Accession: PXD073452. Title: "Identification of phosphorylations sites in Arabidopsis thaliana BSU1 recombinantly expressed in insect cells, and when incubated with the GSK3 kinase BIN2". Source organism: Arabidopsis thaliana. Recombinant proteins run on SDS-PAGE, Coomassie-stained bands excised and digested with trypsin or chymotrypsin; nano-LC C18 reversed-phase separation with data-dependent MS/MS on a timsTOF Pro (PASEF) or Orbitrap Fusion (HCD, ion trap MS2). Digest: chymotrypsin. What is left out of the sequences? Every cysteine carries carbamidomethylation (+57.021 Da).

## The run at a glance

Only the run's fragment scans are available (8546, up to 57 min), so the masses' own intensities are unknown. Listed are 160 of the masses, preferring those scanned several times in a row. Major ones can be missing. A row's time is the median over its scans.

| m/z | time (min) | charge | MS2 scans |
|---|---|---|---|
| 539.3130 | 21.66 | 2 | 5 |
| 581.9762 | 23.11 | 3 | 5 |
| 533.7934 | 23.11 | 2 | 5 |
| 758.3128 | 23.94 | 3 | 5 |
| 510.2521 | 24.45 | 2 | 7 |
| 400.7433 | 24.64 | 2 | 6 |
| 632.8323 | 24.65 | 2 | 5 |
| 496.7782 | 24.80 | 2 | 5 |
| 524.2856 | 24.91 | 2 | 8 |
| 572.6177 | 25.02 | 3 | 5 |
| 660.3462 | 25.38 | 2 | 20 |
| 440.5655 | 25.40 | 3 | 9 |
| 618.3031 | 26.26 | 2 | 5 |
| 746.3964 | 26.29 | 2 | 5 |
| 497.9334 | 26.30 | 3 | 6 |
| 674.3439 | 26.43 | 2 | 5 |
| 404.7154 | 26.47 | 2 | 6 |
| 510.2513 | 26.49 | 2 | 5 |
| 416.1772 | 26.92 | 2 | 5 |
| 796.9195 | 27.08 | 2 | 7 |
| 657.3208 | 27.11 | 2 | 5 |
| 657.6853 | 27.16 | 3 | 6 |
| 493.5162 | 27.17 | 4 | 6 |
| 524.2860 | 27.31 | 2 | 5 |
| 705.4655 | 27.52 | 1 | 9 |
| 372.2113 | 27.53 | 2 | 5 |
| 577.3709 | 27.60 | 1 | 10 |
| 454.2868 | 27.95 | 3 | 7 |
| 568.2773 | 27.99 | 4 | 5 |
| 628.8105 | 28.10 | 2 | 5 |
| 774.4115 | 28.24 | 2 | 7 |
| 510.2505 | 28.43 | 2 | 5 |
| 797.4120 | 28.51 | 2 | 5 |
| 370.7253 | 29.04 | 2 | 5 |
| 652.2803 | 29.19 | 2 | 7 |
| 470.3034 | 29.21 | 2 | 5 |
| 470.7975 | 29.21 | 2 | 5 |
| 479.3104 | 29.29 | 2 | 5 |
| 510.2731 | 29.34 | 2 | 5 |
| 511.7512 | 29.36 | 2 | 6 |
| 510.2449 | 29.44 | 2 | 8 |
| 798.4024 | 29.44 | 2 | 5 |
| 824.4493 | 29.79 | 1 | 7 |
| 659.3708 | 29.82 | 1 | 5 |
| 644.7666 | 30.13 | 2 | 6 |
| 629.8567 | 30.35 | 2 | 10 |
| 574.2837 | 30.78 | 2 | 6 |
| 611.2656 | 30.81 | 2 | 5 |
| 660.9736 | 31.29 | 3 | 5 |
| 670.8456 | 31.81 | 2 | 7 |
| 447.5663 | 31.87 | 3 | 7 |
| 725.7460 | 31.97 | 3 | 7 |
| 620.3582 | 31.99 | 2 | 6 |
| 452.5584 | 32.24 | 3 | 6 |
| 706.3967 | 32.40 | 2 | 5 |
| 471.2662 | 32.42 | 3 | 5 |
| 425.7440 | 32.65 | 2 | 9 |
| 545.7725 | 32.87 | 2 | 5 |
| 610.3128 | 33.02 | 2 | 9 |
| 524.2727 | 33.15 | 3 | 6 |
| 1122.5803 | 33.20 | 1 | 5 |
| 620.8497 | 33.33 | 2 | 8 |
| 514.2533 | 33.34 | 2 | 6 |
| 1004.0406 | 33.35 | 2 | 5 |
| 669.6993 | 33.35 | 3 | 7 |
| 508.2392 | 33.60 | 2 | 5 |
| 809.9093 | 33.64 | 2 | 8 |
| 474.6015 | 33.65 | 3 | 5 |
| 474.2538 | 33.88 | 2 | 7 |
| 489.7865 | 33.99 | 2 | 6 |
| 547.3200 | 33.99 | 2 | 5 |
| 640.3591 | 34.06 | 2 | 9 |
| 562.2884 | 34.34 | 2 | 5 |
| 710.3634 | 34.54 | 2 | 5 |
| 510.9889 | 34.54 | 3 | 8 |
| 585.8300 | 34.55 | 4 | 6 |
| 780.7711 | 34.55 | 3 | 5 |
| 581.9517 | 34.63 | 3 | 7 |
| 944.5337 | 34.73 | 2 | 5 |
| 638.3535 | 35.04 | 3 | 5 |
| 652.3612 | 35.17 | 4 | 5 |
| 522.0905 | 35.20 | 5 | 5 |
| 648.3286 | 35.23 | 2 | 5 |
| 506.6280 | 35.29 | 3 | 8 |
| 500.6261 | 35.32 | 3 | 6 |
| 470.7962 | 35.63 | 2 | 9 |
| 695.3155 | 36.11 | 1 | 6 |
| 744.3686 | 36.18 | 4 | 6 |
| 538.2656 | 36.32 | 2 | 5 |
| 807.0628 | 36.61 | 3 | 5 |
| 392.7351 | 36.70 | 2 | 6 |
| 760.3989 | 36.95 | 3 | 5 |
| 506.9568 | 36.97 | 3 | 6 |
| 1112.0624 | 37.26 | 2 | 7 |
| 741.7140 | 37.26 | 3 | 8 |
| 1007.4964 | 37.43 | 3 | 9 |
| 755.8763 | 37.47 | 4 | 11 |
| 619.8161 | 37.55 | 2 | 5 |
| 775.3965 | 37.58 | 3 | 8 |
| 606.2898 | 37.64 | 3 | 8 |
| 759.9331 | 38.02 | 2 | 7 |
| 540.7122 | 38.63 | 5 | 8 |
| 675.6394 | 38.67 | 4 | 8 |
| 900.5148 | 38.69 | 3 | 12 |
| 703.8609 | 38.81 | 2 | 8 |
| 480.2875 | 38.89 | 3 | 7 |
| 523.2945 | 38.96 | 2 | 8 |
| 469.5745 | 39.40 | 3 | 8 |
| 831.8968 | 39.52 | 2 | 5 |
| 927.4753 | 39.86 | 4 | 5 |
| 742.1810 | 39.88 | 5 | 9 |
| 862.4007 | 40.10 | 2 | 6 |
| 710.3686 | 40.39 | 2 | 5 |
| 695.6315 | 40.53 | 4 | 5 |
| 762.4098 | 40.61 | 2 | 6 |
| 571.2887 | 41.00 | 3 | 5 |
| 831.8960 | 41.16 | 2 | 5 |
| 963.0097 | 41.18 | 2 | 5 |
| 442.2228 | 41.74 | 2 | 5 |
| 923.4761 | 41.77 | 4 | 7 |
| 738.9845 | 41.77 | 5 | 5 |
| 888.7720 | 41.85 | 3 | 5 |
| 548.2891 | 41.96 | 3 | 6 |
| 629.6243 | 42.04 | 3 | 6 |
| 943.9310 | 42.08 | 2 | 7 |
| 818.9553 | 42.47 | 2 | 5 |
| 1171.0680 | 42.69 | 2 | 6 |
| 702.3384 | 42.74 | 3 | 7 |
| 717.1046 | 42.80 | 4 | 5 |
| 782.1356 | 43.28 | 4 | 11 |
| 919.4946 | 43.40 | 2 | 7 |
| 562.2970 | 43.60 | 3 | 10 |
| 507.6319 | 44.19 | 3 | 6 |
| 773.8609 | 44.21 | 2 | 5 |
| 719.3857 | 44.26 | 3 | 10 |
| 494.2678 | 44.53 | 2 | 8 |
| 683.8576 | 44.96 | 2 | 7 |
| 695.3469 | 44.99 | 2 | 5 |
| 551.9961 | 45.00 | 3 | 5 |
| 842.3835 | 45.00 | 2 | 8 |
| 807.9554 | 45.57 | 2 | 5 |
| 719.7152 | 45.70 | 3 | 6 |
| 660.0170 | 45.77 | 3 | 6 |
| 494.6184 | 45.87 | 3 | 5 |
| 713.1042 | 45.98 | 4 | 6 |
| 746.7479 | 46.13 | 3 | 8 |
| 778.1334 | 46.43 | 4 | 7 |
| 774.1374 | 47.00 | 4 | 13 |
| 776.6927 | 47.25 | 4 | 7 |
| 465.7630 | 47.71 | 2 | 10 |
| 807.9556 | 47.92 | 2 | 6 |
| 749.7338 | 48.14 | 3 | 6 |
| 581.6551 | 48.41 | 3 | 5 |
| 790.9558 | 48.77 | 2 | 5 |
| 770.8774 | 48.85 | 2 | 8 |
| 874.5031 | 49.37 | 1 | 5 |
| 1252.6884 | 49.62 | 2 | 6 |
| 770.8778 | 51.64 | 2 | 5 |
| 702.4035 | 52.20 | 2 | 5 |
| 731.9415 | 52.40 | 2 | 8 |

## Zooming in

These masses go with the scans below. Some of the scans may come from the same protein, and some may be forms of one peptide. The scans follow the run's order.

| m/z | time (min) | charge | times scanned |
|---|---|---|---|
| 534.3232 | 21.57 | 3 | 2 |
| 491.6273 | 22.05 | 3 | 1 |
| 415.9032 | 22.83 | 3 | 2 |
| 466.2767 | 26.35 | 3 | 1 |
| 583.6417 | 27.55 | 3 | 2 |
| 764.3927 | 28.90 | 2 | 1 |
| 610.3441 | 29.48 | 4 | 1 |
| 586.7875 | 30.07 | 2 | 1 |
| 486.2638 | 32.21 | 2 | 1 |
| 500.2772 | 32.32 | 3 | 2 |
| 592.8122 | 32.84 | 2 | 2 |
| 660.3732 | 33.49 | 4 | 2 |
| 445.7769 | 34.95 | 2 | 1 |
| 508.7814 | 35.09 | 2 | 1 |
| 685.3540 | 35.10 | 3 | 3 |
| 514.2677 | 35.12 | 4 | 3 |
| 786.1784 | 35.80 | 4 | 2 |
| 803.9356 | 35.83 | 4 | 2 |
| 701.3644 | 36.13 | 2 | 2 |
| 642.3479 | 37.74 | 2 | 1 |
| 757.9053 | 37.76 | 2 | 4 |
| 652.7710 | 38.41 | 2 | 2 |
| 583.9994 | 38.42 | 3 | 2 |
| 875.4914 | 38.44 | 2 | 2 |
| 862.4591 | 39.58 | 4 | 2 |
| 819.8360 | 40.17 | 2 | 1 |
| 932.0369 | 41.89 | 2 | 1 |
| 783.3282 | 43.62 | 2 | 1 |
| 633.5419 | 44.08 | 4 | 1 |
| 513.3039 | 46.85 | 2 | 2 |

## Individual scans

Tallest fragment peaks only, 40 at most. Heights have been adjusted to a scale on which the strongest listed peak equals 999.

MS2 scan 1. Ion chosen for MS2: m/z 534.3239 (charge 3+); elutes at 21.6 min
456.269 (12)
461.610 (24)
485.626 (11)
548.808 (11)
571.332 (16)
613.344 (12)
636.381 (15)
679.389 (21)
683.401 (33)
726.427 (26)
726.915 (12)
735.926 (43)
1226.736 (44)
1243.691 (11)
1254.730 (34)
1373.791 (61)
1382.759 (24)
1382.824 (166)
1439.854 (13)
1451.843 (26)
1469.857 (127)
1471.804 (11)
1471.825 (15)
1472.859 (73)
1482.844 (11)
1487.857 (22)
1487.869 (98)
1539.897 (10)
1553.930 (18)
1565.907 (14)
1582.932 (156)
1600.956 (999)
Peptide call: KVKSREREQIKSL - almost certain
Source protein: Keratin, type II cytoskeletal 1 (KRT1, P04264, Homo sapiens) (or a close relative), a common contaminant
Peak assignments:
mz,ion
1600.956,p
1382.824,b11
1469.857,b12
1472.859,y12
1373.791,y11
1226.736,a10
1254.730,b10
683.401,b11-NH3++
726.427,b12-H2O++
1451.843,b12-H2O
571.332,b9++
726.915,b12-NH3++

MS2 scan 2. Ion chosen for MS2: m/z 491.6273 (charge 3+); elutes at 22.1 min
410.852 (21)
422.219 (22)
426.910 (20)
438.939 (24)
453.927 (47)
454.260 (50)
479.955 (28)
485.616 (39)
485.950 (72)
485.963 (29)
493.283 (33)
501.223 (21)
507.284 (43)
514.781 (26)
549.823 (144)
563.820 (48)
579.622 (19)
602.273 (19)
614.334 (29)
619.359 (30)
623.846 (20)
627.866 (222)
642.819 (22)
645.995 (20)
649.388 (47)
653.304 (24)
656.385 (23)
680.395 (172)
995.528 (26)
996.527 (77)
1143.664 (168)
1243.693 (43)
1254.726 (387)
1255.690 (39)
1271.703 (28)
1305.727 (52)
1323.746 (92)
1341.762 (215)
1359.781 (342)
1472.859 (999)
Relative to scan 1, this peptide measures about 128.09 Da lighter. Moved by the same mass, divided by the ion's charge: scan 1's b9++ to 507.284 (b8++ here), b11 to 1254.726 (b10 here), b12 to 1341.762 (b11 here).
Peptide call: VKSREREQIKSL - about even
Source protein: Keratin, type II cytoskeletal 1 (KRT1, P04264, Homo sapiens) (or a close relative), a common contaminant, if the peptide is right
Peak assignments:
mz,ion
1472.859,p
1254.726,b10
627.866,b10++
1341.762,b11
1323.746,b11-H2O
996.527,b8-NH3
485.950,p-NH3+++
563.820,b9++
507.284,b8++
485.616,p-H2O+++
619.359,b10-NH3++
995.528,b8-H2O

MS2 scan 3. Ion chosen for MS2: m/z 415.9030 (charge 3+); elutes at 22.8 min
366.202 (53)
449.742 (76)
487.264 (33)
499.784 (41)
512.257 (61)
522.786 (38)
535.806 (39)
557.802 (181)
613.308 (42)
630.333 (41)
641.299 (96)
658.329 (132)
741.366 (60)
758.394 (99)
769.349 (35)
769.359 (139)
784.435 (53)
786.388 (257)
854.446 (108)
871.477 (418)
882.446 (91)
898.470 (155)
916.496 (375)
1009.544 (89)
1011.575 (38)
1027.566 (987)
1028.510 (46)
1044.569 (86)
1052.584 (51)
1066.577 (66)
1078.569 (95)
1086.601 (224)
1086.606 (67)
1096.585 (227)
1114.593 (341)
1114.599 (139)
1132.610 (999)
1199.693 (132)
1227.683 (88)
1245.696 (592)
Peptide call: SREREQIKSL - highly likely
Source protein: Keratin, type II cytoskeletal 1 (KRT1, P04264, Homo sapiens) (or a close relative), a common contaminant
Peak assignments:
mz,ion
1027.566,b8
1245.696,p
786.388,b6
1096.585,b9-H2O
557.802,b9++
1114.599,b9
769.359,b6-NH3
658.329,b5
758.394,a6
641.299,b5-NH3
882.446,b7-NH3
1086.606,a9
512.257,b4-NH3
630.333,a5

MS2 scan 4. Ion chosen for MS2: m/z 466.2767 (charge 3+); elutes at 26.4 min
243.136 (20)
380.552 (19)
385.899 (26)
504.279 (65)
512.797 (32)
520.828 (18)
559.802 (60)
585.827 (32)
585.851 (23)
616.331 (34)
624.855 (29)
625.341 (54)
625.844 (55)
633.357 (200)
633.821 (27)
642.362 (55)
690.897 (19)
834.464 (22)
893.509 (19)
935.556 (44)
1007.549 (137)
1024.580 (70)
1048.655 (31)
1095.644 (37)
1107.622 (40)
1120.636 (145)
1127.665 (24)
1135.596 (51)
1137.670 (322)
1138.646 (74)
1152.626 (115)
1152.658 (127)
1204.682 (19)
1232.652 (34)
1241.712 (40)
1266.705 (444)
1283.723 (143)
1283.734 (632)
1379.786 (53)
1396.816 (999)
Peptide call: INNLRRRVDQL - more likely than not
Source protein: Keratin, type II cytoskeletal 1 (KRT1, P04264, Homo sapiens) (or a close relative), a common contaminant, if the peptide is right
Peak assignments:
mz,ion
1396.816,p
1283.734,y10
1266.705,y10-NH3
1137.670,b9
633.357,b10++
1120.636,b9-NH3
1152.658,y9-NH3
642.362,y10++
624.855,b10-NH3++
243.136,y2-NH3

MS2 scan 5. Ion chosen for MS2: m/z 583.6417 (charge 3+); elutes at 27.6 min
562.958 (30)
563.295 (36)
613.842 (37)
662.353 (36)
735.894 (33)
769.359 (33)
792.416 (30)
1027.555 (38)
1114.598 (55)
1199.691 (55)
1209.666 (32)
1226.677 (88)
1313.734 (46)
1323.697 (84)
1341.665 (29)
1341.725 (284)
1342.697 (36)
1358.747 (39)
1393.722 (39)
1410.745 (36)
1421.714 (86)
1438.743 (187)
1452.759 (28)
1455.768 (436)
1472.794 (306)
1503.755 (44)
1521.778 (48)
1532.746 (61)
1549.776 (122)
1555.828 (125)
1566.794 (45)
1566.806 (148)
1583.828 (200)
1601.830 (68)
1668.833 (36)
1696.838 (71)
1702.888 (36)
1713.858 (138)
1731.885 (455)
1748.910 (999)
Peptide call: SREREQIKSLNNQF - highly likely
Source protein: Keratin, type II cytoskeletal 1 (KRT1, P04264, Homo sapiens) (or a close relative), a common contaminant
Peak assignments:
mz,ion
1748.910,p
1455.768,b12
1341.725,b11
1583.828,b13
1438.743,b12-NH3
1555.828,a13
1114.598,b9
1313.734,a11
1566.794,b13-NH3
769.359,b6-NH3
1209.666,b10-H2O
792.416,b13++

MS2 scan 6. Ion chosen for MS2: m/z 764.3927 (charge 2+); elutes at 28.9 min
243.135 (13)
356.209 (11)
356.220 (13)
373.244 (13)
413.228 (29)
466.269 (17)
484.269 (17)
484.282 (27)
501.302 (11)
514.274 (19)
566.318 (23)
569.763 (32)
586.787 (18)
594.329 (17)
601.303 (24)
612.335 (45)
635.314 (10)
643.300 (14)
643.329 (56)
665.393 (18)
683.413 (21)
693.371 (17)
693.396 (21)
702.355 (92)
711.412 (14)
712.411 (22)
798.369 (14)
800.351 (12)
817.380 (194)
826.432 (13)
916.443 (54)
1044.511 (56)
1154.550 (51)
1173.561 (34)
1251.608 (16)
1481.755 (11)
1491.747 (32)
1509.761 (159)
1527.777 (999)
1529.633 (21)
Peptide call: ELLQQVDTSTRTH - almost certain
Source protein: Keratin, type II cytoskeletal 1 (KRT1, P04264, Homo sapiens) (or a close relative), a common contaminant
Peak assignments:
mz,ion
1527.777,p
817.380,y7
702.355,y6
1044.511,y9
643.329,y11++
916.443,y8
1154.550,y10-H2O
612.335,b5
413.228,y3
484.282,b4
601.303,y5
693.396,b6-H2O
683.413,a6
514.274,y4
586.787,y10++
466.269,b4-H2O
594.329,b5-H2O
711.412,b6
826.432,b7
243.135,b2
356.220,b3
800.351,y7-NH3

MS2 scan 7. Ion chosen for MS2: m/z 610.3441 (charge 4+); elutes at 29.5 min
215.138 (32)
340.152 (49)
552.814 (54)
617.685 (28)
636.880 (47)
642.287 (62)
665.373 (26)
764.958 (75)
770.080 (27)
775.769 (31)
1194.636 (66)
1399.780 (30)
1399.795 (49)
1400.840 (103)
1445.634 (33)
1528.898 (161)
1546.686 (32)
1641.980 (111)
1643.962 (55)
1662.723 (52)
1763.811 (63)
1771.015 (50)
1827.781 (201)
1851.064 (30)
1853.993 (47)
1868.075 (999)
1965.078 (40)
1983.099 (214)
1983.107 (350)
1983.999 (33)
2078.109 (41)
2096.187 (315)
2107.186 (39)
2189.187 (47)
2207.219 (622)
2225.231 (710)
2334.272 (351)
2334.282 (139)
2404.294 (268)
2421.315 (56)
Peptide call: NVEIDPEIQKVKSREREQIK - highly likely
Source protein: Keratin, type II cytoskeletal 1 (KRT1, P04264, Homo sapiens) (or a close relative), a common contaminant
Peak assignments:
mz,ion
1868.075,y15
2225.231,y18
2207.219,y18-H2O
2096.187,y17
1983.099,y16
1528.898,y12
1641.980,y13
1400.840,y11
764.958,y12++
1771.015,y14
636.880,y10++
1965.078,y16-H2O
1851.064,y15-NH3

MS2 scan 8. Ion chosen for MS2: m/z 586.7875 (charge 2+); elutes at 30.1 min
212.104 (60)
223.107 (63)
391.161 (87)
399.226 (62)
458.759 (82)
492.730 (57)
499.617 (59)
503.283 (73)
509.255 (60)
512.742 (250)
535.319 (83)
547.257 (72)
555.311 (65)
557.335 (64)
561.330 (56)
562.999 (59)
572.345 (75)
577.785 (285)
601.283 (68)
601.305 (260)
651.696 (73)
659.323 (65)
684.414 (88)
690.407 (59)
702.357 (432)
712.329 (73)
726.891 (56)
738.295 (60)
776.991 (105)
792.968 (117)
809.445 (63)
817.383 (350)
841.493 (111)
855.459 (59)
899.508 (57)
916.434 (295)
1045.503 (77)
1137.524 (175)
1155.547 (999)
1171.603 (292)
Relative to scan 6, the neutral mass is about 355.21 Da lighter. The peaks in common include scan 6's y5, y6 and y7.
Peptide call: QQVDTSTRTH - almost certain
Source protein: Keratin, type II cytoskeletal 1 (KRT1, P04264, Homo sapiens) (or a close relative), a common contaminant
Peak assignments:
mz,ion
702.357,y6
817.383,y7
916.434,b8
577.785,p-H2O++
601.305,y5
509.255,b9++

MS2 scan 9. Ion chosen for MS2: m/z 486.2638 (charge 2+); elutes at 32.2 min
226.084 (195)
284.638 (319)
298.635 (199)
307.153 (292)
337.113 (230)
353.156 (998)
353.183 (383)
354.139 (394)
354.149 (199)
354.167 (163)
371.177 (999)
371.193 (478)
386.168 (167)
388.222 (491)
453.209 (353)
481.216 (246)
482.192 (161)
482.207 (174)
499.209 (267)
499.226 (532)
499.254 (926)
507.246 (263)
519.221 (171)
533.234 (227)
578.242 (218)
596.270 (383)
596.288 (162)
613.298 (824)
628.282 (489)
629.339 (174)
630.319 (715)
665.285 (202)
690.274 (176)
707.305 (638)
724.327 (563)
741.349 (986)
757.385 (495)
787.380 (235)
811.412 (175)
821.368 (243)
Peptide call: LEQQNQVL - highly likely
Source protein: Keratin, type II cytoskeletal 1 (KRT1, P04264, Homo sapiens) (or a close relative), a common contaminant
Peak assignments:
mz,ion
741.349,b6
499.254,b4
613.298,b5
724.327,b6-NH3
499.226,int(QQNQ)
371.193,b3
353.183,b3-H2O
596.270,b5-NH3
386.168,int(EQQ)
354.167,b3-NH3

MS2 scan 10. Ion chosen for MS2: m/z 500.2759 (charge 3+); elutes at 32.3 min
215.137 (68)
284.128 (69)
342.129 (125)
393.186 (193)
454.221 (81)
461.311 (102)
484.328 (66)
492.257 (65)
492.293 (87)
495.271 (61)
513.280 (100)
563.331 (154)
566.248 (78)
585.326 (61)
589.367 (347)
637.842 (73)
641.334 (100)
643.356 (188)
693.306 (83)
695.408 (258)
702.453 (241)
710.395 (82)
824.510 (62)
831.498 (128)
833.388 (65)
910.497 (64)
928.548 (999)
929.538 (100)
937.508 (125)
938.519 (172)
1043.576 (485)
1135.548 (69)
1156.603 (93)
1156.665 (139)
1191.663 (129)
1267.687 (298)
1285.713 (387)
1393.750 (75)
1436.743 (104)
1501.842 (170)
Relative to scan 7, this peptide measures about 939.54 Da lighter. Shifted by that mass: that scan's y11 to 461.311 (y4 here), y12 to 589.367 (y5 here), y13 to 702.453 (y6 here), y15 to 928.548 (y8 here), y16 to 1043.576 (y9 here).
Peptide call: NVEIDPEIQKVKS - almost certain
Source protein: Keratin, type II cytoskeletal 1 (KRT1, P04264, Homo sapiens) (or a close relative), a common contaminant
Peak assignments:
mz,ion
928.548,y8
1043.576,y9
1285.713,y11
589.367,y5
1267.687,y11-H2O
695.408,int(PEIQKV)
702.453,y6
643.356,y11++
1156.665,y10
831.498,y7
342.129,int(DPE)
461.311,y4
513.280,y9-H2O++
484.328,int(QKVK)

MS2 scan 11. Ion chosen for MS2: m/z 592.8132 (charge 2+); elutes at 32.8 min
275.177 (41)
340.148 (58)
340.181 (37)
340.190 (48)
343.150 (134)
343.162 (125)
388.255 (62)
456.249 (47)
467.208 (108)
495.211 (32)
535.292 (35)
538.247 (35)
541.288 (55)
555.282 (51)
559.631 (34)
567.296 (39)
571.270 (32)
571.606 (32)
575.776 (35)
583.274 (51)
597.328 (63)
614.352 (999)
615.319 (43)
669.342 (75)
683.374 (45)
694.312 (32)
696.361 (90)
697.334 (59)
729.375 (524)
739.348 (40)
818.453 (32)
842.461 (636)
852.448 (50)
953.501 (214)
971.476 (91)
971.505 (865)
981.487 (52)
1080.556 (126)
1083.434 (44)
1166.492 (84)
Relative to scan 10, the neutral mass is about 314.19 Da lighter. Shifted by that mass: scan 10's y6 to 388.255 (y3 here), y8 to 614.352 (y5 here), y9 to 729.375 (y6 here), y10 to 842.461 (y7 here), y11 to 971.505 (y8 here).
Peptide call: NVEIDPEIQK - almost certain
Source protein: Keratin, type II cytoskeletal 1 (KRT1, P04264, Homo sapiens) (or a close relative), a common contaminant
Peak assignments:
mz,ion
614.352,y5
971.505,y8
842.461,y7
729.375,y6
953.501,y8-H2O
343.162,b3
597.328,y5-NH3
388.255,y3
340.190,int(PEI)
456.249,b4
571.270,b5

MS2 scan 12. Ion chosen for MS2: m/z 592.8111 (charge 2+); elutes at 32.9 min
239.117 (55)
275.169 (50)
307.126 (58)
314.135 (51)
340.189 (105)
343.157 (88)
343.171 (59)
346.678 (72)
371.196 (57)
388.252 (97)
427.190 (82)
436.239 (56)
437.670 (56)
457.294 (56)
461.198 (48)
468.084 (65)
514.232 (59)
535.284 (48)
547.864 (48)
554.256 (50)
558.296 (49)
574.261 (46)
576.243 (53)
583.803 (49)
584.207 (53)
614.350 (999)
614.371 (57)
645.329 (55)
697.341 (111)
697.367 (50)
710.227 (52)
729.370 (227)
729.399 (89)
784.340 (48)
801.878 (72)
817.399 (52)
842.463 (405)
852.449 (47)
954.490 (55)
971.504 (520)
The same precursor as scan 11 and at about the same time. Recurring here: scan 11's b3, y3, y5, y6, y7 and y8.
Peptide call: NVEIDPEIQK - almost certain
Source protein: Keratin, type II cytoskeletal 1 (KRT1, P04264, Homo sapiens) (or a close relative), a common contaminant
Peak assignments:
mz,ion
614.350,y5
971.504,y8
842.463,y7
729.370,y6
388.252,y3
343.157,b3
954.490,y8-NH3
275.169,y2
554.256,b5-NH3
583.803,p-H2O++

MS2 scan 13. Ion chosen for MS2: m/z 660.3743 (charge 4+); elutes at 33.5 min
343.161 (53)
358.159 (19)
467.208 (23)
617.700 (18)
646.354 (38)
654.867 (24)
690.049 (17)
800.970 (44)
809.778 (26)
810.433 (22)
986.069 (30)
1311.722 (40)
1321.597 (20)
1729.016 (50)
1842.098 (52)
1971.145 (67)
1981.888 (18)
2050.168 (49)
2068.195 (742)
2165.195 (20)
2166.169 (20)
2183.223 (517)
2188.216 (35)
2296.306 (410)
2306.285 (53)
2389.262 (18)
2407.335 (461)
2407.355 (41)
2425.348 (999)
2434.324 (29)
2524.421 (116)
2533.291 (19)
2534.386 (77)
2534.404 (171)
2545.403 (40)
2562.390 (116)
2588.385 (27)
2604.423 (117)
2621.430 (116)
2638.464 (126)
Against scan 7, the neutral mass is about 200.12 Da heavier. Shifted by that mass: scan 7's y12 to 1729.016 (y14 here), y13 to 1842.098 (y15 here), y14 to 1971.145 (y16 here), y15 to 2068.195 (y17 here), y16 to 2183.223 (y18 here).
Peptide call: NVEIDPEIQKVKSREREQIKSL - highly likely
Source protein: Keratin, type II cytoskeletal 1 (KRT1, P04264, Homo sapiens) (or a close relative), a common contaminant
Peak assignments:
mz,ion
2425.348,y20
2068.195,y17
2183.223,y18
2407.335,y20-H2O
2296.306,y19
2638.464,p
2524.421,y21
1971.145,y16
343.161,b3
1842.098,y15
1729.016,y14
2050.168,y17-H2O
986.069,y16++
2165.195,y18-H2O

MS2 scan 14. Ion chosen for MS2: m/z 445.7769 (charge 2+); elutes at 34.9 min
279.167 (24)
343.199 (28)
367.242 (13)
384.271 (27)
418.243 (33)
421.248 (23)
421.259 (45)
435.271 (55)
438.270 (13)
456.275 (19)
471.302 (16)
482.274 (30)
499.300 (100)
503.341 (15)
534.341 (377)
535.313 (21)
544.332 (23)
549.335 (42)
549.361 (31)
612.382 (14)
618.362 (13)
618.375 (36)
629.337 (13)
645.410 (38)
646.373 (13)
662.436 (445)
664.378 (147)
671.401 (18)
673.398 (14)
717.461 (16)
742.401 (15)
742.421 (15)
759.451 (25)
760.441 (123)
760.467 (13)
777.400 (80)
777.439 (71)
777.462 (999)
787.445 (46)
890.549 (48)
Peptide call: IDKVRFL - almost certain
Source protein: Keratin, type II cytoskeletal 1 (KRT1, P04264, Homo sapiens) (or a close relative), a common contaminant
Peak assignments:
mz,ion
777.462,y6
662.436,y5
534.341,y4
760.441,y6-NH3
499.300,int(DKVR)
435.271,y3
890.549,p
645.410,y5-NH3
418.243,y3-NH3
343.199,int(DKV)
384.271,int(KVR)
759.451,b6
279.167,y2
742.421,b6-NH3
612.382,b5
438.270,b4-H2O

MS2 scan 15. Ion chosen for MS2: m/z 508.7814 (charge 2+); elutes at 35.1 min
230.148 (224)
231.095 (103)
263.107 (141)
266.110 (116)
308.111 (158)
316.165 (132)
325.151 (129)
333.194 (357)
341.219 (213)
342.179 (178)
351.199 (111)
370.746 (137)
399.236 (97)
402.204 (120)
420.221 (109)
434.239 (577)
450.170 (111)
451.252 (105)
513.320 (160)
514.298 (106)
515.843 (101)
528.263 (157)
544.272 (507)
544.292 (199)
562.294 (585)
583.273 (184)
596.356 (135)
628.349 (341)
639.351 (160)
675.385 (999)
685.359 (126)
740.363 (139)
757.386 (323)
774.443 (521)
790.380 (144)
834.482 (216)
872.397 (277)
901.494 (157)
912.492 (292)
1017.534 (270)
Peptide call: NQVLQTKW - almost certain
Source protein: Keratin, type II cytoskeletal 1 (KRT1, P04264, Homo sapiens) (or a close relative), a common contaminant
Peak assignments:
mz,ion
675.385,y5
562.294,y4
434.239,y3
774.443,y6
333.194,y2
341.219,int(QVL)
544.292,y4-H2O
342.179,b3
316.165,y2-NH3
325.151,b3-NH3

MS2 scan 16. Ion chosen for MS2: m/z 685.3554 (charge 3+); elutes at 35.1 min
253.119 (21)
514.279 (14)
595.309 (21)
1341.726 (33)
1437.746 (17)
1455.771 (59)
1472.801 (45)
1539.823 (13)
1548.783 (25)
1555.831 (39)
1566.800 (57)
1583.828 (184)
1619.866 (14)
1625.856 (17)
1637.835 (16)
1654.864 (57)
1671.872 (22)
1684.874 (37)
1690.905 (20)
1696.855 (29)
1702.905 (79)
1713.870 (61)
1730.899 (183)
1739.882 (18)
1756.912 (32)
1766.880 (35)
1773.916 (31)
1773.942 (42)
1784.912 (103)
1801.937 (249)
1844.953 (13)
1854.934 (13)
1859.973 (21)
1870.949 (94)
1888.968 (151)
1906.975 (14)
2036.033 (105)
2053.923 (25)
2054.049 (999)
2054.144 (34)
Compared with scan 5, the neutral mass is about 305.14 Da heavier. The peaks in common include that scan's b11, b12 and b13.
Peptide call: SREREQIKSLNNQFASF - highly likely
Source protein: Keratin, type II cytoskeletal 1 (KRT1, P04264, Homo sapiens) (or a close relative), a common contaminant
Peak assignments:
mz,ion
2054.049,p
1801.937,b15
1583.828,b13
1730.899,b14
1888.968,b16
1784.912,b15-NH3
1870.949,b16-H2O
1702.905,a14
1713.870,b14-NH3
1455.771,b12
1566.800,b13-NH3
1773.942,a15
1555.831,a13
1341.726,b11
253.119,y2

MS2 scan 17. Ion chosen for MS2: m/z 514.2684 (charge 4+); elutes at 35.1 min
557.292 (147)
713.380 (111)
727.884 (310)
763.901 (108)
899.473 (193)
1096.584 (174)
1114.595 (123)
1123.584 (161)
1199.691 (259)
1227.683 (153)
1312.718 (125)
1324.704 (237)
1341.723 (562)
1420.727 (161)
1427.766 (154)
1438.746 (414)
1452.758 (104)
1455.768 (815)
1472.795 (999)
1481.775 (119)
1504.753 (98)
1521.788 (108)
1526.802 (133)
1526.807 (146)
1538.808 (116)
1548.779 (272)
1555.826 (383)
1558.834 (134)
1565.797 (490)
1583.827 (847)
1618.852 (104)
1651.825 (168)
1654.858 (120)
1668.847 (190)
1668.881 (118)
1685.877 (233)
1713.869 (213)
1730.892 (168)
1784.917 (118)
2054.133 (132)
The same neutral mass as scan 16, in a different charge state and at about the same time. The peaks in common include that scan's b11, b12, b13 and b14.
Peptide call: SREREQIKSLNNQFASF - highly likely
Source protein: Keratin, type II cytoskeletal 1 (KRT1, P04264, Homo sapiens) (or a close relative), a common contaminant
Peak assignments:
mz,ion
1583.827,b13
1455.768,b12
1341.723,b11
1438.746,b12-NH3
1555.826,a13
1199.691,a10
1324.704,b11-NH3
1713.869,b14-NH3
899.473,b7
1096.584,b9-H2O
1730.892,b14
1427.766,a12
1227.683,b10
1114.595,b9
1784.917,b15-NH3

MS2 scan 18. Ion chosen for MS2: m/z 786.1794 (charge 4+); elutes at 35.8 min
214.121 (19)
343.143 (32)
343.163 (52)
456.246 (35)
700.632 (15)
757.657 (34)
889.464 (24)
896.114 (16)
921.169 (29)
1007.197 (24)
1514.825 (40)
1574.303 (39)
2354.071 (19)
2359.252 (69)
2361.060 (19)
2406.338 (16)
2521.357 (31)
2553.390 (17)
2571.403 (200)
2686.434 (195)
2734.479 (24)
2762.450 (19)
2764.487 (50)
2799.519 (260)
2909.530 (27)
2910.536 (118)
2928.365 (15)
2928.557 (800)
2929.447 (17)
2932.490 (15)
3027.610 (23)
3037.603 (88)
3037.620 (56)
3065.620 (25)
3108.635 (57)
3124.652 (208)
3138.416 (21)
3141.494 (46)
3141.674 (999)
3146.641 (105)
Against scan 13, this peptide measures about 503.22 Da heavier. Recurring here: scan 13's b3. Moved by the same mass: that scan's y17 to 2571.403 (y21 here), y18 to 2686.434 (y22 here), y19 to 2799.519 (y23 here), y20 to 2928.557 (y24 here), y21 to 3027.610 (y25 here).
Peptide call: NVEIDPEIQKVKSREREQIKSLNNQF - about even
Source protein: Keratin, type II cytoskeletal 1 (KRT1, P04264, Homo sapiens) (or a close relative), a common contaminant, if the peptide is right
Peak assignments:
mz,ion
3141.674,p
2928.557,y24
2799.519,y23
2571.403,y21
2686.434,y22
2910.536,y24-H2O
343.163,b3
456.246,b4
757.657,y25++++
2734.479,b23
3027.610,y25
214.121,b2
2553.390,y21-H2O
700.632,y23++++

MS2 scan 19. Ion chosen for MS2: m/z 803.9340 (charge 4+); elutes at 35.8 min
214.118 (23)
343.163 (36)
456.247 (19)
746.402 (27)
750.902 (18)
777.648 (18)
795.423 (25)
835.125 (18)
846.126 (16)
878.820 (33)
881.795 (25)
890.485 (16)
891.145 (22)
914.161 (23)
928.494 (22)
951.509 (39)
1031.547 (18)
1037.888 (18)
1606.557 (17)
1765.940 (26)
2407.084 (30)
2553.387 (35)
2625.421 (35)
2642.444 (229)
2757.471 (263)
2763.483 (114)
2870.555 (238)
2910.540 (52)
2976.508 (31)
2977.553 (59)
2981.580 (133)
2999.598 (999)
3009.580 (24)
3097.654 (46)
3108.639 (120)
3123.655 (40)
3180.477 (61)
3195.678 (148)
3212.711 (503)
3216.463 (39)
Relative to scan 13, this peptide measures about 574.24 Da heavier. Recurring here: that scan's b3. Moved by the same mass: that scan's y17 to 2642.444 (y22 here), y18 to 2757.471 (y23 here), y19 to 2870.555 (y24 here), y20 to 2999.598 (y25 here).
Peptide call: NVEIDPEIQKVKSREREQIKSLNNQFA - about even
Source protein: Keratin, type II cytoskeletal 1 (KRT1, P04264, Homo sapiens) (or a close relative), a common contaminant, if the peptide is right
Peak assignments:
mz,ion
2999.598,y25
3212.711,p
2757.471,y23
2870.555,y24
2642.444,y22
2981.580,y25-H2O
3123.655,b26
343.163,b3
2625.421,y22-NH3
1765.940,b15
214.118,b2
456.247,b4

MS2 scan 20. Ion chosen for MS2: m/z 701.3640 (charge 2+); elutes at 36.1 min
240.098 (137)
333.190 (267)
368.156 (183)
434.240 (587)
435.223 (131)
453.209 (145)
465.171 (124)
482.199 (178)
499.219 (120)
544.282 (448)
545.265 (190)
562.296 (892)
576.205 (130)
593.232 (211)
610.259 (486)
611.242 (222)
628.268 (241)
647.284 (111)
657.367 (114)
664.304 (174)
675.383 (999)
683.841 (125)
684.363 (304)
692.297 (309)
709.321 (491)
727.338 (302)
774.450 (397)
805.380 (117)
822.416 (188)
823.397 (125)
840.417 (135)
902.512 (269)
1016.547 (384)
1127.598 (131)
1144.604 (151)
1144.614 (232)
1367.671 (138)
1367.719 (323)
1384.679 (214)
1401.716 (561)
Compared with scan 15, the neutral mass is about 385.17 Da heavier. The peaks in common include scan 15's y2, y3, y4, y5 and y6. Shifted by that mass: that scan's b3 to 727.338 (b6 here).
Peptide call: EQQNQVLQTKW - almost certain
Source protein: Keratin, type II cytoskeletal 1 (KRT1, P04264, Homo sapiens) (or a close relative), a common contaminant
Peak assignments:
mz,ion
675.383,y5
562.296,y4
434.240,y3
1401.716,p
709.321,b6-H2O
610.259,b5-H2O
544.282,y4-H2O
774.450,y6
1016.547,y8
727.338,b6
902.512,y7
333.190,y2
628.268,b5
1144.614,y9
611.242,b5-NH3
545.265,y4-NH3
822.416,b7-H2O
368.156,b3-H2O
482.199,b4-H2O
240.098,b2-H2O
840.417,b7
1127.598,y9-NH3
823.397,b7-NH3
657.367,y5-H2O

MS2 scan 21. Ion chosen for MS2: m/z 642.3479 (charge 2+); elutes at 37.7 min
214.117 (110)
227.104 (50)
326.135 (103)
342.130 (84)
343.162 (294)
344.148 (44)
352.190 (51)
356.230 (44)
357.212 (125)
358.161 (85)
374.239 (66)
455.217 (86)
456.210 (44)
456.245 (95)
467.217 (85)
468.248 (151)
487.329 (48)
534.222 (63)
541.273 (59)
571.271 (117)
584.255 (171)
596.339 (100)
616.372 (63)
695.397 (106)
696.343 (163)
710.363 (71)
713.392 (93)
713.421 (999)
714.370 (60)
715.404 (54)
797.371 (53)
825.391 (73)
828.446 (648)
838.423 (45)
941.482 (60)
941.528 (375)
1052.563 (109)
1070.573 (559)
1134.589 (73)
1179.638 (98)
Against scan 11, the neutral mass is about 99.07 Da heavier. The peaks in common include that scan's b3, b4 and b5. Shifted by that mass: that scan's y3 to 487.329 (y4 here), y5 to 713.421 (y6 here), y6 to 828.446 (y7 here), y7 to 941.528 (y8 here), y8 to 1070.573 (y9 here).
Peptide call: NVEIDPEIQKV - almost certain
Source protein: Keratin, type II cytoskeletal 1 (KRT1, P04264, Homo sapiens) (or a close relative), a common contaminant
Peak assignments:
mz,ion
713.421,y6
828.446,y7
1070.573,y9
941.528,y8
343.162,b3
468.248,int(PEIQ)
357.212,y6++
571.271,b5
214.117,b2
1052.563,y9-H2O
695.397,y6-H2O
326.135,b3-NH3
596.339,int(PEIQK)
456.245,b4
455.217,int(EIDP)
358.161,int(EID)
342.130,int(DPE)
374.239,y3
616.372,y5
797.371,b7
227.104,int(PE)
487.329,y4
356.230,y3-H2O

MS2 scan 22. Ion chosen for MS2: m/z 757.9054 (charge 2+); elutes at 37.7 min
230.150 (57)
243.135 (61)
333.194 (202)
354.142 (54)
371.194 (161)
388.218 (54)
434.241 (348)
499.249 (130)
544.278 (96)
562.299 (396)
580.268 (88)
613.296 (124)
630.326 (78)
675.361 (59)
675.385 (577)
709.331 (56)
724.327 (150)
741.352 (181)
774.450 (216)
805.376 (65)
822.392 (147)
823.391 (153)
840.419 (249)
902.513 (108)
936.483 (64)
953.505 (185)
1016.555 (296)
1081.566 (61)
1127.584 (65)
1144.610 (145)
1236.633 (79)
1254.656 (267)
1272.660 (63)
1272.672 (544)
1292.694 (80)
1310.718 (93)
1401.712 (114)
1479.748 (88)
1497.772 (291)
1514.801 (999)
Compared with scan 20, this peptide measures about 113.08 Da heavier. Recurring here: scan 20's y2, y3, y4, y5, y6, y7, y8 and y9. Shifted by that mass: that scan's b5 to 741.352 (b6 here), b6 to 840.419 (b7 here), b7 to 953.505 (b8 here).
Peptide call: LEQQNQVLQTKW - almost certain
Source protein: Keratin, type II cytoskeletal 1 (KRT1, P04264, Homo sapiens) (or a close relative), a common contaminant
Peak assignments:
mz,ion
1514.801,p
675.385,y5
1272.672,y10
562.299,y4
434.241,y3
1016.555,y8
1254.656,y10-H2O
840.419,b7
774.450,y6
333.194,y2
953.505,b8
741.352,b6
371.194,b3
823.391,b7-NH3
724.327,b6-NH3
1144.610,y9
499.249,b4
613.296,b5
1401.712,y11
902.513,y7
1310.718,b11
1292.694,b11-H2O
1127.584,y9-NH3
936.483,b8-NH3
1081.566,b9
243.135,b2
230.150,int(TK)

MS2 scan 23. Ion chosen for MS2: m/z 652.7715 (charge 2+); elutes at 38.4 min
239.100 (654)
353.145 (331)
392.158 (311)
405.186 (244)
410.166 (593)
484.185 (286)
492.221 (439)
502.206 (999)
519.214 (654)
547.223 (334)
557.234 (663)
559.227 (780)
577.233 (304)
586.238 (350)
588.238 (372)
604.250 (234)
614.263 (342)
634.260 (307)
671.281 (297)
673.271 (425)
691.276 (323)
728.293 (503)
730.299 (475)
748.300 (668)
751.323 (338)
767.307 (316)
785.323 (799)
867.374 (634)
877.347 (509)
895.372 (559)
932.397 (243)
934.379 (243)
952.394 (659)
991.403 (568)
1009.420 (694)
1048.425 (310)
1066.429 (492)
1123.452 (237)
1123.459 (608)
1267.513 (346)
Peptide call: GSGGGGFGGGGFGGGGY - almost certain
Source protein: Keratin, type II cytoskeletal 1 (KRT1, P04264, Homo sapiens) (or a close relative), a common contaminant
Peak assignments:
mz,ion
502.206,b7-H2O
785.323,y10
559.227,b8-H2O
1009.420,b14
748.300,b11
557.234,y6
952.394,b13
239.100,y2
867.374,a12
410.166,y5
991.403,b14-H2O
895.372,b12
877.347,b12-H2O
728.293,y9
1066.429,b15
730.299,b11-H2O
673.271,b10-H2O
614.263,y7
353.145,y4
691.276,b10
1048.425,b15-H2O
634.260,b9
577.233,b8
671.281,y8
932.397,y11
934.379,b13-H2O
1123.452,b16

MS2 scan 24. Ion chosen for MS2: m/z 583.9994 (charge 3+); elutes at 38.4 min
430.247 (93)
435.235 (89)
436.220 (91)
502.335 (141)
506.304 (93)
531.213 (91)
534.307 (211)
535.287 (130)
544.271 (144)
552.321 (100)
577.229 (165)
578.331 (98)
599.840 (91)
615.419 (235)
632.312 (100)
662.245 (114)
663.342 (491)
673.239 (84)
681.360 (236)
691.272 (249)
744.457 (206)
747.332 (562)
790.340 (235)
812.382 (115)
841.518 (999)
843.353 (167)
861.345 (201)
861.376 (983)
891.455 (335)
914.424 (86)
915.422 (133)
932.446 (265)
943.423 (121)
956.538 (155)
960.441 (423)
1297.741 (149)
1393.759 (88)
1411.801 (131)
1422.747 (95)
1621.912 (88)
Peptide call: QPLNVEIDPEIQKVK - almost certain
Source protein: Keratin, type II cytoskeletal 1 (KRT1, P04264, Homo sapiens) (or a close relative), a common contaminant
Peak assignments:
mz,ion
841.518,y7
663.342,b6-H2O
891.455,b8-H2O
681.360,b6
615.419,y5
534.307,b5-H2O
744.457,y6
956.538,y8
1297.741,y11
502.335,y4
1411.801,y12
535.287,b5-NH3
552.321,b5
578.331,p-NH3+++
599.840,y10++
436.220,b4-NH3
435.235,b4-H2O
1393.759,y12-H2O
1621.912,y14

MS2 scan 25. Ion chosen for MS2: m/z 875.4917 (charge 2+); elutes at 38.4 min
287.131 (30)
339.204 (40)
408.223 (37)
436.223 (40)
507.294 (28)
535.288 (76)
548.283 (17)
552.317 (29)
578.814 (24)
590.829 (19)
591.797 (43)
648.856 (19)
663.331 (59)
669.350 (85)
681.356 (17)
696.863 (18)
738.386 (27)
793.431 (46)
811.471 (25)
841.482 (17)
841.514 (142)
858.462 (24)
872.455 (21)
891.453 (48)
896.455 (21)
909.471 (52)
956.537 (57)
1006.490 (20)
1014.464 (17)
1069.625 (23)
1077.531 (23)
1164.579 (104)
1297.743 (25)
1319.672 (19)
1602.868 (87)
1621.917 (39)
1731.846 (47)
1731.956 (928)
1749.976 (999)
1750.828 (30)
The same neutral mass as scan 24, in a different charge state and at about the same time. The peaks in common include that scan's b5, b6, y7, y8, y11 and y14.
Peptide call: QPLNVEIDPEIQKVK - almost certain
Source protein: Keratin, type II cytoskeletal 1 (KRT1, P04264, Homo sapiens) (or a close relative), a common contaminant
Peak assignments:
mz,ion
1749.976,p
841.514,y7
535.288,b5-NH3
956.537,y8
909.471,b8
891.453,b8-H2O
793.431,b14-H2O++
339.204,b3
436.223,b4-NH3
1621.917,y14
552.317,b5
811.471,y14++
1297.743,y11
1069.625,y9
590.829,y10-H2O++
681.356,b6

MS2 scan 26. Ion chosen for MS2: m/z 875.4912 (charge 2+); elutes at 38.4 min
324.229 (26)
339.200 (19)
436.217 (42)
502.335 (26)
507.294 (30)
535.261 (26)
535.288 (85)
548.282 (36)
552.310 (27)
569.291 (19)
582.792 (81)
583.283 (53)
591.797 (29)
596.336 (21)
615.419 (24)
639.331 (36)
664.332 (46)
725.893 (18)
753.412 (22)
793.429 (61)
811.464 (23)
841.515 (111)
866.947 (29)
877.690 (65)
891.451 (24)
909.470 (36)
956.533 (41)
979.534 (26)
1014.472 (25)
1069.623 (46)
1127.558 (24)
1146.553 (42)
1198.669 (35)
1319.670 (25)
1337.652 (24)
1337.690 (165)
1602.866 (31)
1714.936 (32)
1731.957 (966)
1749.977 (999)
The same precursor as scan 25 and at about the same time. Recurring here: scan 25's b3, b5, b8, y7, y8, y9 and y14++.
Peptide call: QPLNVEIDPEIQKVK - almost certain
Source protein: Keratin, type II cytoskeletal 1 (KRT1, P04264, Homo sapiens) (or a close relative), a common contaminant
Peak assignments:
mz,ion
1749.977,p
841.515,y7
535.288,b5-NH3
793.429,b14-H2O++
664.332,b6-NH3
1069.623,y9
436.217,b4-NH3
956.533,y8
909.470,b8
1198.669,y10
552.310,b5
502.335,y4
891.451,b8-H2O
615.419,y5
811.464,y14++
339.200,b3

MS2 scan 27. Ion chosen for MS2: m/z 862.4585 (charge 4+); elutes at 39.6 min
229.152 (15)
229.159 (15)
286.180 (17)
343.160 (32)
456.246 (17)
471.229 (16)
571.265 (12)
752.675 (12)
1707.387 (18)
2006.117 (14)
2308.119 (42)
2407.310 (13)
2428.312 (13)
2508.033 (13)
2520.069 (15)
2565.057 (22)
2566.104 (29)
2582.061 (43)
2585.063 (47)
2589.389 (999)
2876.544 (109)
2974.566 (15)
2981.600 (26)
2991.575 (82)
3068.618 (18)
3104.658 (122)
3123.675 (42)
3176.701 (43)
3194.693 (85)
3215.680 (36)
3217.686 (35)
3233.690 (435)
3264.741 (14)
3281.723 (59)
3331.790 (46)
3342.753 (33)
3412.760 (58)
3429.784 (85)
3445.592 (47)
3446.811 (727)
Compared with scan 13, this peptide measures about 808.34 Da heavier. Shared peaks include that scan's b3. Moved by the same mass: scan 13's y17 to 2876.544 (y24 here), y18 to 2991.575 (y25 here), y19 to 3104.658 (y26 here), y20 to 3233.690 (y27 here).
Peptide call: NVEIDPEIQKVKSREREQIKSLNNQFASF - highly likely
Source protein: Keratin, type II cytoskeletal 1 (KRT1, P04264, Homo sapiens) (or a close relative), a common contaminant
Peak assignments:
mz,ion
3446.811,p
3233.690,y27
3104.658,y26
2876.544,y24
3194.693,b27
2991.575,y25
3281.723,b28
3176.701,b27-H2O
3123.675,b26
3215.680,y27-H2O
343.160,b3
456.246,b4
471.229,y4
2974.566,y25-NH3
3264.741,b28-NH3
571.265,b5

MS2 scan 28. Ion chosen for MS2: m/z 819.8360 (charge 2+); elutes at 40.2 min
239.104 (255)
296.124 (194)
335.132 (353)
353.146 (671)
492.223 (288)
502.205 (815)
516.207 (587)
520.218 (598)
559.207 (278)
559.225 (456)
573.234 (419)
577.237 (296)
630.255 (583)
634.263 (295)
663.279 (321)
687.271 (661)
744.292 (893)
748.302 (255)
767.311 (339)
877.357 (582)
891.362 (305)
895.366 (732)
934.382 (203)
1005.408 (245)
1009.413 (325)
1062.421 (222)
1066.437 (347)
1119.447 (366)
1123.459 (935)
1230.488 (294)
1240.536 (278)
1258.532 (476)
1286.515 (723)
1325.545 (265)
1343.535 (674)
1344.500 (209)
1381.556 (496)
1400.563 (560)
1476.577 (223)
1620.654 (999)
Relative to scan 23, this peptide measures about 334.13 Da heavier. Shared peaks include scan 23's b9, b11, b12, b14, b15, b16, y2 and y4. Moved by the same mass: that scan's b13 to 1286.515 (b17 here), y5 to 744.292 (y9 here), y6 to 891.362 (y10 here), y8 to 1005.408 (y12 here), y9 to 1062.421 (y13 here).
Peptide call: GSGGGGFGGGGFGGGGYGGGY - almost certain
Source protein: Keratin, type II cytoskeletal 1 (KRT1, P04264, Homo sapiens) (or a close relative), a common contaminant
Peak assignments:
mz,ion
1123.459,b16
744.292,y9
502.205,b7-H2O
895.366,b12
1286.515,b17
1343.535,b18
353.146,y4
687.271,y8
520.218,b7
516.207,y5
630.255,y7
877.357,b12-H2O
1400.563,b19
1258.532,a17
559.225,b8-H2O
573.234,y6
1119.447,y14
1066.437,b15
1009.413,b14
891.362,y10
577.237,b8
634.263,b9
492.223,a7
1325.545,b18-H2O
239.104,y2
748.302,b11
1005.408,y12
1062.421,y13
934.382,b13-H2O
296.124,y3

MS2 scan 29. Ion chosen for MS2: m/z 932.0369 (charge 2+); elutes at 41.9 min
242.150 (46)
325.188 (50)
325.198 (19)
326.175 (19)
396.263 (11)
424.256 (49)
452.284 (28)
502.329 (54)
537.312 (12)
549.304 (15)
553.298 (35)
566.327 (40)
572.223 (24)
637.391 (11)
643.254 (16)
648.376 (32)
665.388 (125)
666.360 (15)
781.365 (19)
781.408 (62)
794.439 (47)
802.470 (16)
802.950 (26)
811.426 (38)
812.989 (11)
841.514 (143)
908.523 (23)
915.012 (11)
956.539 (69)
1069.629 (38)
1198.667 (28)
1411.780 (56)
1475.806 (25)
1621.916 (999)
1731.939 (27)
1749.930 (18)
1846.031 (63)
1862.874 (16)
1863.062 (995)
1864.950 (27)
Relative to scan 24, this peptide measures about 113.08 Da heavier. The peaks in common include that scan's y4, y7, y8, y12 and y14. Shifted by that mass: that scan's b6 to 794.439 (b7 here).
Peptide call: LQPLNVEIDPEIQKVK - almost certain
Source protein: Keratin, type II cytoskeletal 1 (KRT1, P04264, Homo sapiens) (or a close relative), a common contaminant
Peak assignments:
mz,ion
1621.916,y14
1863.062,p
841.514,y7
956.539,y8
1411.780,y12
502.329,y4
325.188,int(PLN)
424.256,int(PLNV)
794.439,b7
242.150,b2
566.327,b5
1069.629,y9
553.298,int(PLNVE)
648.376,b6-NH3
1198.667,y10
452.284,b4
802.950,y14-NH3++
549.304,b5-NH3

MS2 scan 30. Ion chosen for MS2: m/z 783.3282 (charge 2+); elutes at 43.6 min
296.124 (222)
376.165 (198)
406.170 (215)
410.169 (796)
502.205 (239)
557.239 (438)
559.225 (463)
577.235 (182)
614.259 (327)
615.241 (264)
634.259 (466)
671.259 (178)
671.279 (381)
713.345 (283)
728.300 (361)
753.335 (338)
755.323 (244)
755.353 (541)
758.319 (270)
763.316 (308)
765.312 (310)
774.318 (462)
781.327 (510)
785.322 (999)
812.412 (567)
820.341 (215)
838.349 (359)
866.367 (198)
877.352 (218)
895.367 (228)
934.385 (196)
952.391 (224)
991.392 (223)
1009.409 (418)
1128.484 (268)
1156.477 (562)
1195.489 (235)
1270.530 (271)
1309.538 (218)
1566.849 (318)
Relative to scan 23, the neutral mass is about 261.11 Da heavier. Recurring here: that scan's y5, y6, y7, y8, y9 and y10. Shifted by that mass: scan 23's b8 to 838.349 (b11 here), b9 to 895.367 (b12 here), b10 to 952.391 (b13 here), b11 to 1009.409 (b14 here), b12 to 1156.477 (b15 here).
Peptide call: GGFGSGGGGFGGGGFGGGGY - almost certain
Source protein: Keratin, type II cytoskeletal 1 (KRT1, P04264, Homo sapiens) (or a close relative), a common contaminant
Peak assignments:
mz,ion
785.322,y10
410.169,y5
1156.477,b15
781.327,b10
634.259,b9
559.225,b8-H2O
774.318,p-H2O++
557.239,y6
1009.409,b14
671.279,y8
728.300,y9
838.349,b11
753.335,a10
614.259,y7
763.316,b10-H2O
1270.530,b17
1128.484,a15
502.205,b7-H2O
1195.489,b16-H2O
895.367,b12
952.391,b13
991.392,b14-H2O
296.124,y3
1309.538,b18-H2O
877.352,b12-H2O
406.170,b5
820.341,b11-H2O
934.385,b13-H2O
577.235,b8

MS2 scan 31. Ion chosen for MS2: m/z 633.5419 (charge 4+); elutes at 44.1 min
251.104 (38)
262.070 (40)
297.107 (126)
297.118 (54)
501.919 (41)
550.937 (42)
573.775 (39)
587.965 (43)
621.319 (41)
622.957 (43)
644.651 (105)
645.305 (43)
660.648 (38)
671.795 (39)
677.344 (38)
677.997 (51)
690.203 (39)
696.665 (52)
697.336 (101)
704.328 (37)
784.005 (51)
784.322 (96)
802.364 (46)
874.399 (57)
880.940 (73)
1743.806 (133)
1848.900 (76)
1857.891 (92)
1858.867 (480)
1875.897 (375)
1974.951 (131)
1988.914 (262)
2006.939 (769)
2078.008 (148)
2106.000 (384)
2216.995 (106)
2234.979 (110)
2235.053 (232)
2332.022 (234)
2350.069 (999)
Peptide call: KSDQSRLDSELKNMQDMVEDY - highly likely
Source protein: Keratin, type II cytoskeletal 1 (KRT1, P04264, Homo sapiens) (or a close relative), a common contaminant
Peak assignments:
mz,ion
2350.069,b20
2006.939,b17
1858.867,b16-NH3
2106.000,b18
1875.897,b16
1988.914,b17-H2O
2235.053,b19
2078.008,a18
297.107,y2
1857.891,b16-H2O
880.940,b15++
621.319,b11-H2O++
573.775,b10++

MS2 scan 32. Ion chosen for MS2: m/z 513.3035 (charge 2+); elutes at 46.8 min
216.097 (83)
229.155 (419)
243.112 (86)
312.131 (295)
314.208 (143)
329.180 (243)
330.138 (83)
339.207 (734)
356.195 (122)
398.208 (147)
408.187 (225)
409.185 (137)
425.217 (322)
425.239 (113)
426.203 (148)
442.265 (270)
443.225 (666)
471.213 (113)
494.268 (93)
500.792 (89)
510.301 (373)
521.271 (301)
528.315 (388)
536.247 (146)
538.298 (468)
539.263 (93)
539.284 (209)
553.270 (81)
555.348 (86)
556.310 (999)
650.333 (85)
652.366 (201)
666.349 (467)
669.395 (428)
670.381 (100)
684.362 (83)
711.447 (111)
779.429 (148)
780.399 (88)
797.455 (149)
Peptide call: INQSLLQPL - almost certain
Source protein: Keratin, type II cytoskeletal 1 (KRT1, P04264, Homo sapiens) (or a close relative), a common contaminant
Peak assignments:
mz,ion
556.310,b5
339.207,y3-H2O
443.225,b4
538.298,b5-H2O
669.395,b6
229.155,y2
528.315,a5
425.217,b4-H2O
442.265,int(QSLL)
329.180,int(QSL)
539.284,b5-NH3
652.366,b6-NH3
797.455,b7
426.203,b4-NH3
314.208,int(SLL)
356.195,b3
216.097,int(QS)

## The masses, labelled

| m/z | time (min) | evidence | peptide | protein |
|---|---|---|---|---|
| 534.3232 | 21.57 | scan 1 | KVKSREREQIKSL | KRT1 of Homo sapiens (or a close relative), a contaminant |
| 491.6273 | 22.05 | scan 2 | VKSREREQIKSL (uncertain) | KRT1 of Homo sapiens (or a close relative), a contaminant, if the peptide is right |
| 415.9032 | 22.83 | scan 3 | SREREQIKSL | KRT1 of Homo sapiens (or a close relative), a contaminant |
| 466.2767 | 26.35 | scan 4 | INNLRRRVDQL (uncertain) | KRT1 of Homo sapiens (or a close relative), a contaminant, if the peptide is right |
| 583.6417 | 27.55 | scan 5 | SREREQIKSLNNQF | KRT1 of Homo sapiens (or a close relative), a contaminant |
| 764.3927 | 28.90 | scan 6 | ELLQQVDTSTRTH | KRT1 of Homo sapiens (or a close relative), a contaminant |
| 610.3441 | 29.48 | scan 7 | NVEIDPEIQKVKSREREQIK | KRT1 of Homo sapiens (or a close relative), a contaminant |
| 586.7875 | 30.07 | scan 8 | QQVDTSTRTH | KRT1 of Homo sapiens (or a close relative), a contaminant |
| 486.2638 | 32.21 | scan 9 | LEQQNQVL | KRT1 of Homo sapiens (or a close relative), a contaminant |
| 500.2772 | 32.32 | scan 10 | NVEIDPEIQKVKS | KRT1 of Homo sapiens (or a close relative), a contaminant |
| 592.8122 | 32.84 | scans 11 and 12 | NVEIDPEIQK | KRT1 of Homo sapiens (or a close relative), a contaminant |
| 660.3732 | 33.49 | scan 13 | NVEIDPEIQKVKSREREQIKSL | KRT1 of Homo sapiens (or a close relative), a contaminant |
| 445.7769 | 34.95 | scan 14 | IDKVRFL | KRT1 of Homo sapiens (or a close relative), a contaminant |
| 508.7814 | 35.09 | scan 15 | NQVLQTKW | KRT1 of Homo sapiens (or a close relative), a contaminant |
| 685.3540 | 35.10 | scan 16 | SREREQIKSLNNQFASF | KRT1 of Homo sapiens (or a close relative), a contaminant |
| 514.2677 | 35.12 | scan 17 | SREREQIKSLNNQFASF | KRT1 of Homo sapiens (or a close relative), a contaminant |
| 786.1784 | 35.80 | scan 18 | NVEIDPEIQKVKSREREQIKSLNNQF (uncertain) | KRT1 of Homo sapiens (or a close relative), a contaminant, if the peptide is right |
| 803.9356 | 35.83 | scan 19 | NVEIDPEIQKVKSREREQIKSLNNQFA (uncertain) | KRT1 of Homo sapiens (or a close relative), a contaminant, if the peptide is right |
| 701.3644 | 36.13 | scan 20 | EQQNQVLQTKW | KRT1 of Homo sapiens (or a close relative), a contaminant |
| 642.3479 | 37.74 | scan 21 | NVEIDPEIQKV | KRT1 of Homo sapiens (or a close relative), a contaminant |
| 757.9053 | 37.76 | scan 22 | LEQQNQVLQTKW | KRT1 of Homo sapiens (or a close relative), a contaminant |
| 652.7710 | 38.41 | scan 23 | GSGGGGFGGGGFGGGGY | KRT1 of Homo sapiens (or a close relative), a contaminant |
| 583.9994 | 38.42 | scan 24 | QPLNVEIDPEIQKVK | KRT1 of Homo sapiens (or a close relative), a contaminant |
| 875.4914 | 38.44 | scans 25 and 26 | QPLNVEIDPEIQKVK | KRT1 of Homo sapiens (or a close relative), a contaminant |
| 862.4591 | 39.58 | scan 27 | NVEIDPEIQKVKSREREQIKSLNNQFASF | KRT1 of Homo sapiens (or a close relative), a contaminant |
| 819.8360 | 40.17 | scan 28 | GSGGGGFGGGGFGGGGYGGGY | KRT1 of Homo sapiens (or a close relative), a contaminant |
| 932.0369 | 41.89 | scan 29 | LQPLNVEIDPEIQKVK | KRT1 of Homo sapiens (or a close relative), a contaminant |
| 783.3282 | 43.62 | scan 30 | GGFGSGGGGFGGGGFGGGGY | KRT1 of Homo sapiens (or a close relative), a contaminant |
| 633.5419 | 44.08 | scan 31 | KSDQSRLDSELKNMQDMVEDY | KRT1 of Homo sapiens (or a close relative), a contaminant |
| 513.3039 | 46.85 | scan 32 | INQSLLQPL | KRT1 of Homo sapiens (or a close relative), a contaminant |

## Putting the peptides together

- Scans 1, 3, 5, 6, 7, 8, 9, 10, 11, 12, 13, 14, 15, 16, 17, 20, 21, 22, 23, 24, 25, 26, 27, 28, 29, 30, 31 and 32: 24 peptides of Keratin, type II cytoskeletal 1 (KRT1, P04264, Homo sapiens), a common contaminant. These scans cover residues 120-143, 157-225 and 246-266 of its 644 residues. Scans 2, 4, 18 and 19 may belong here too.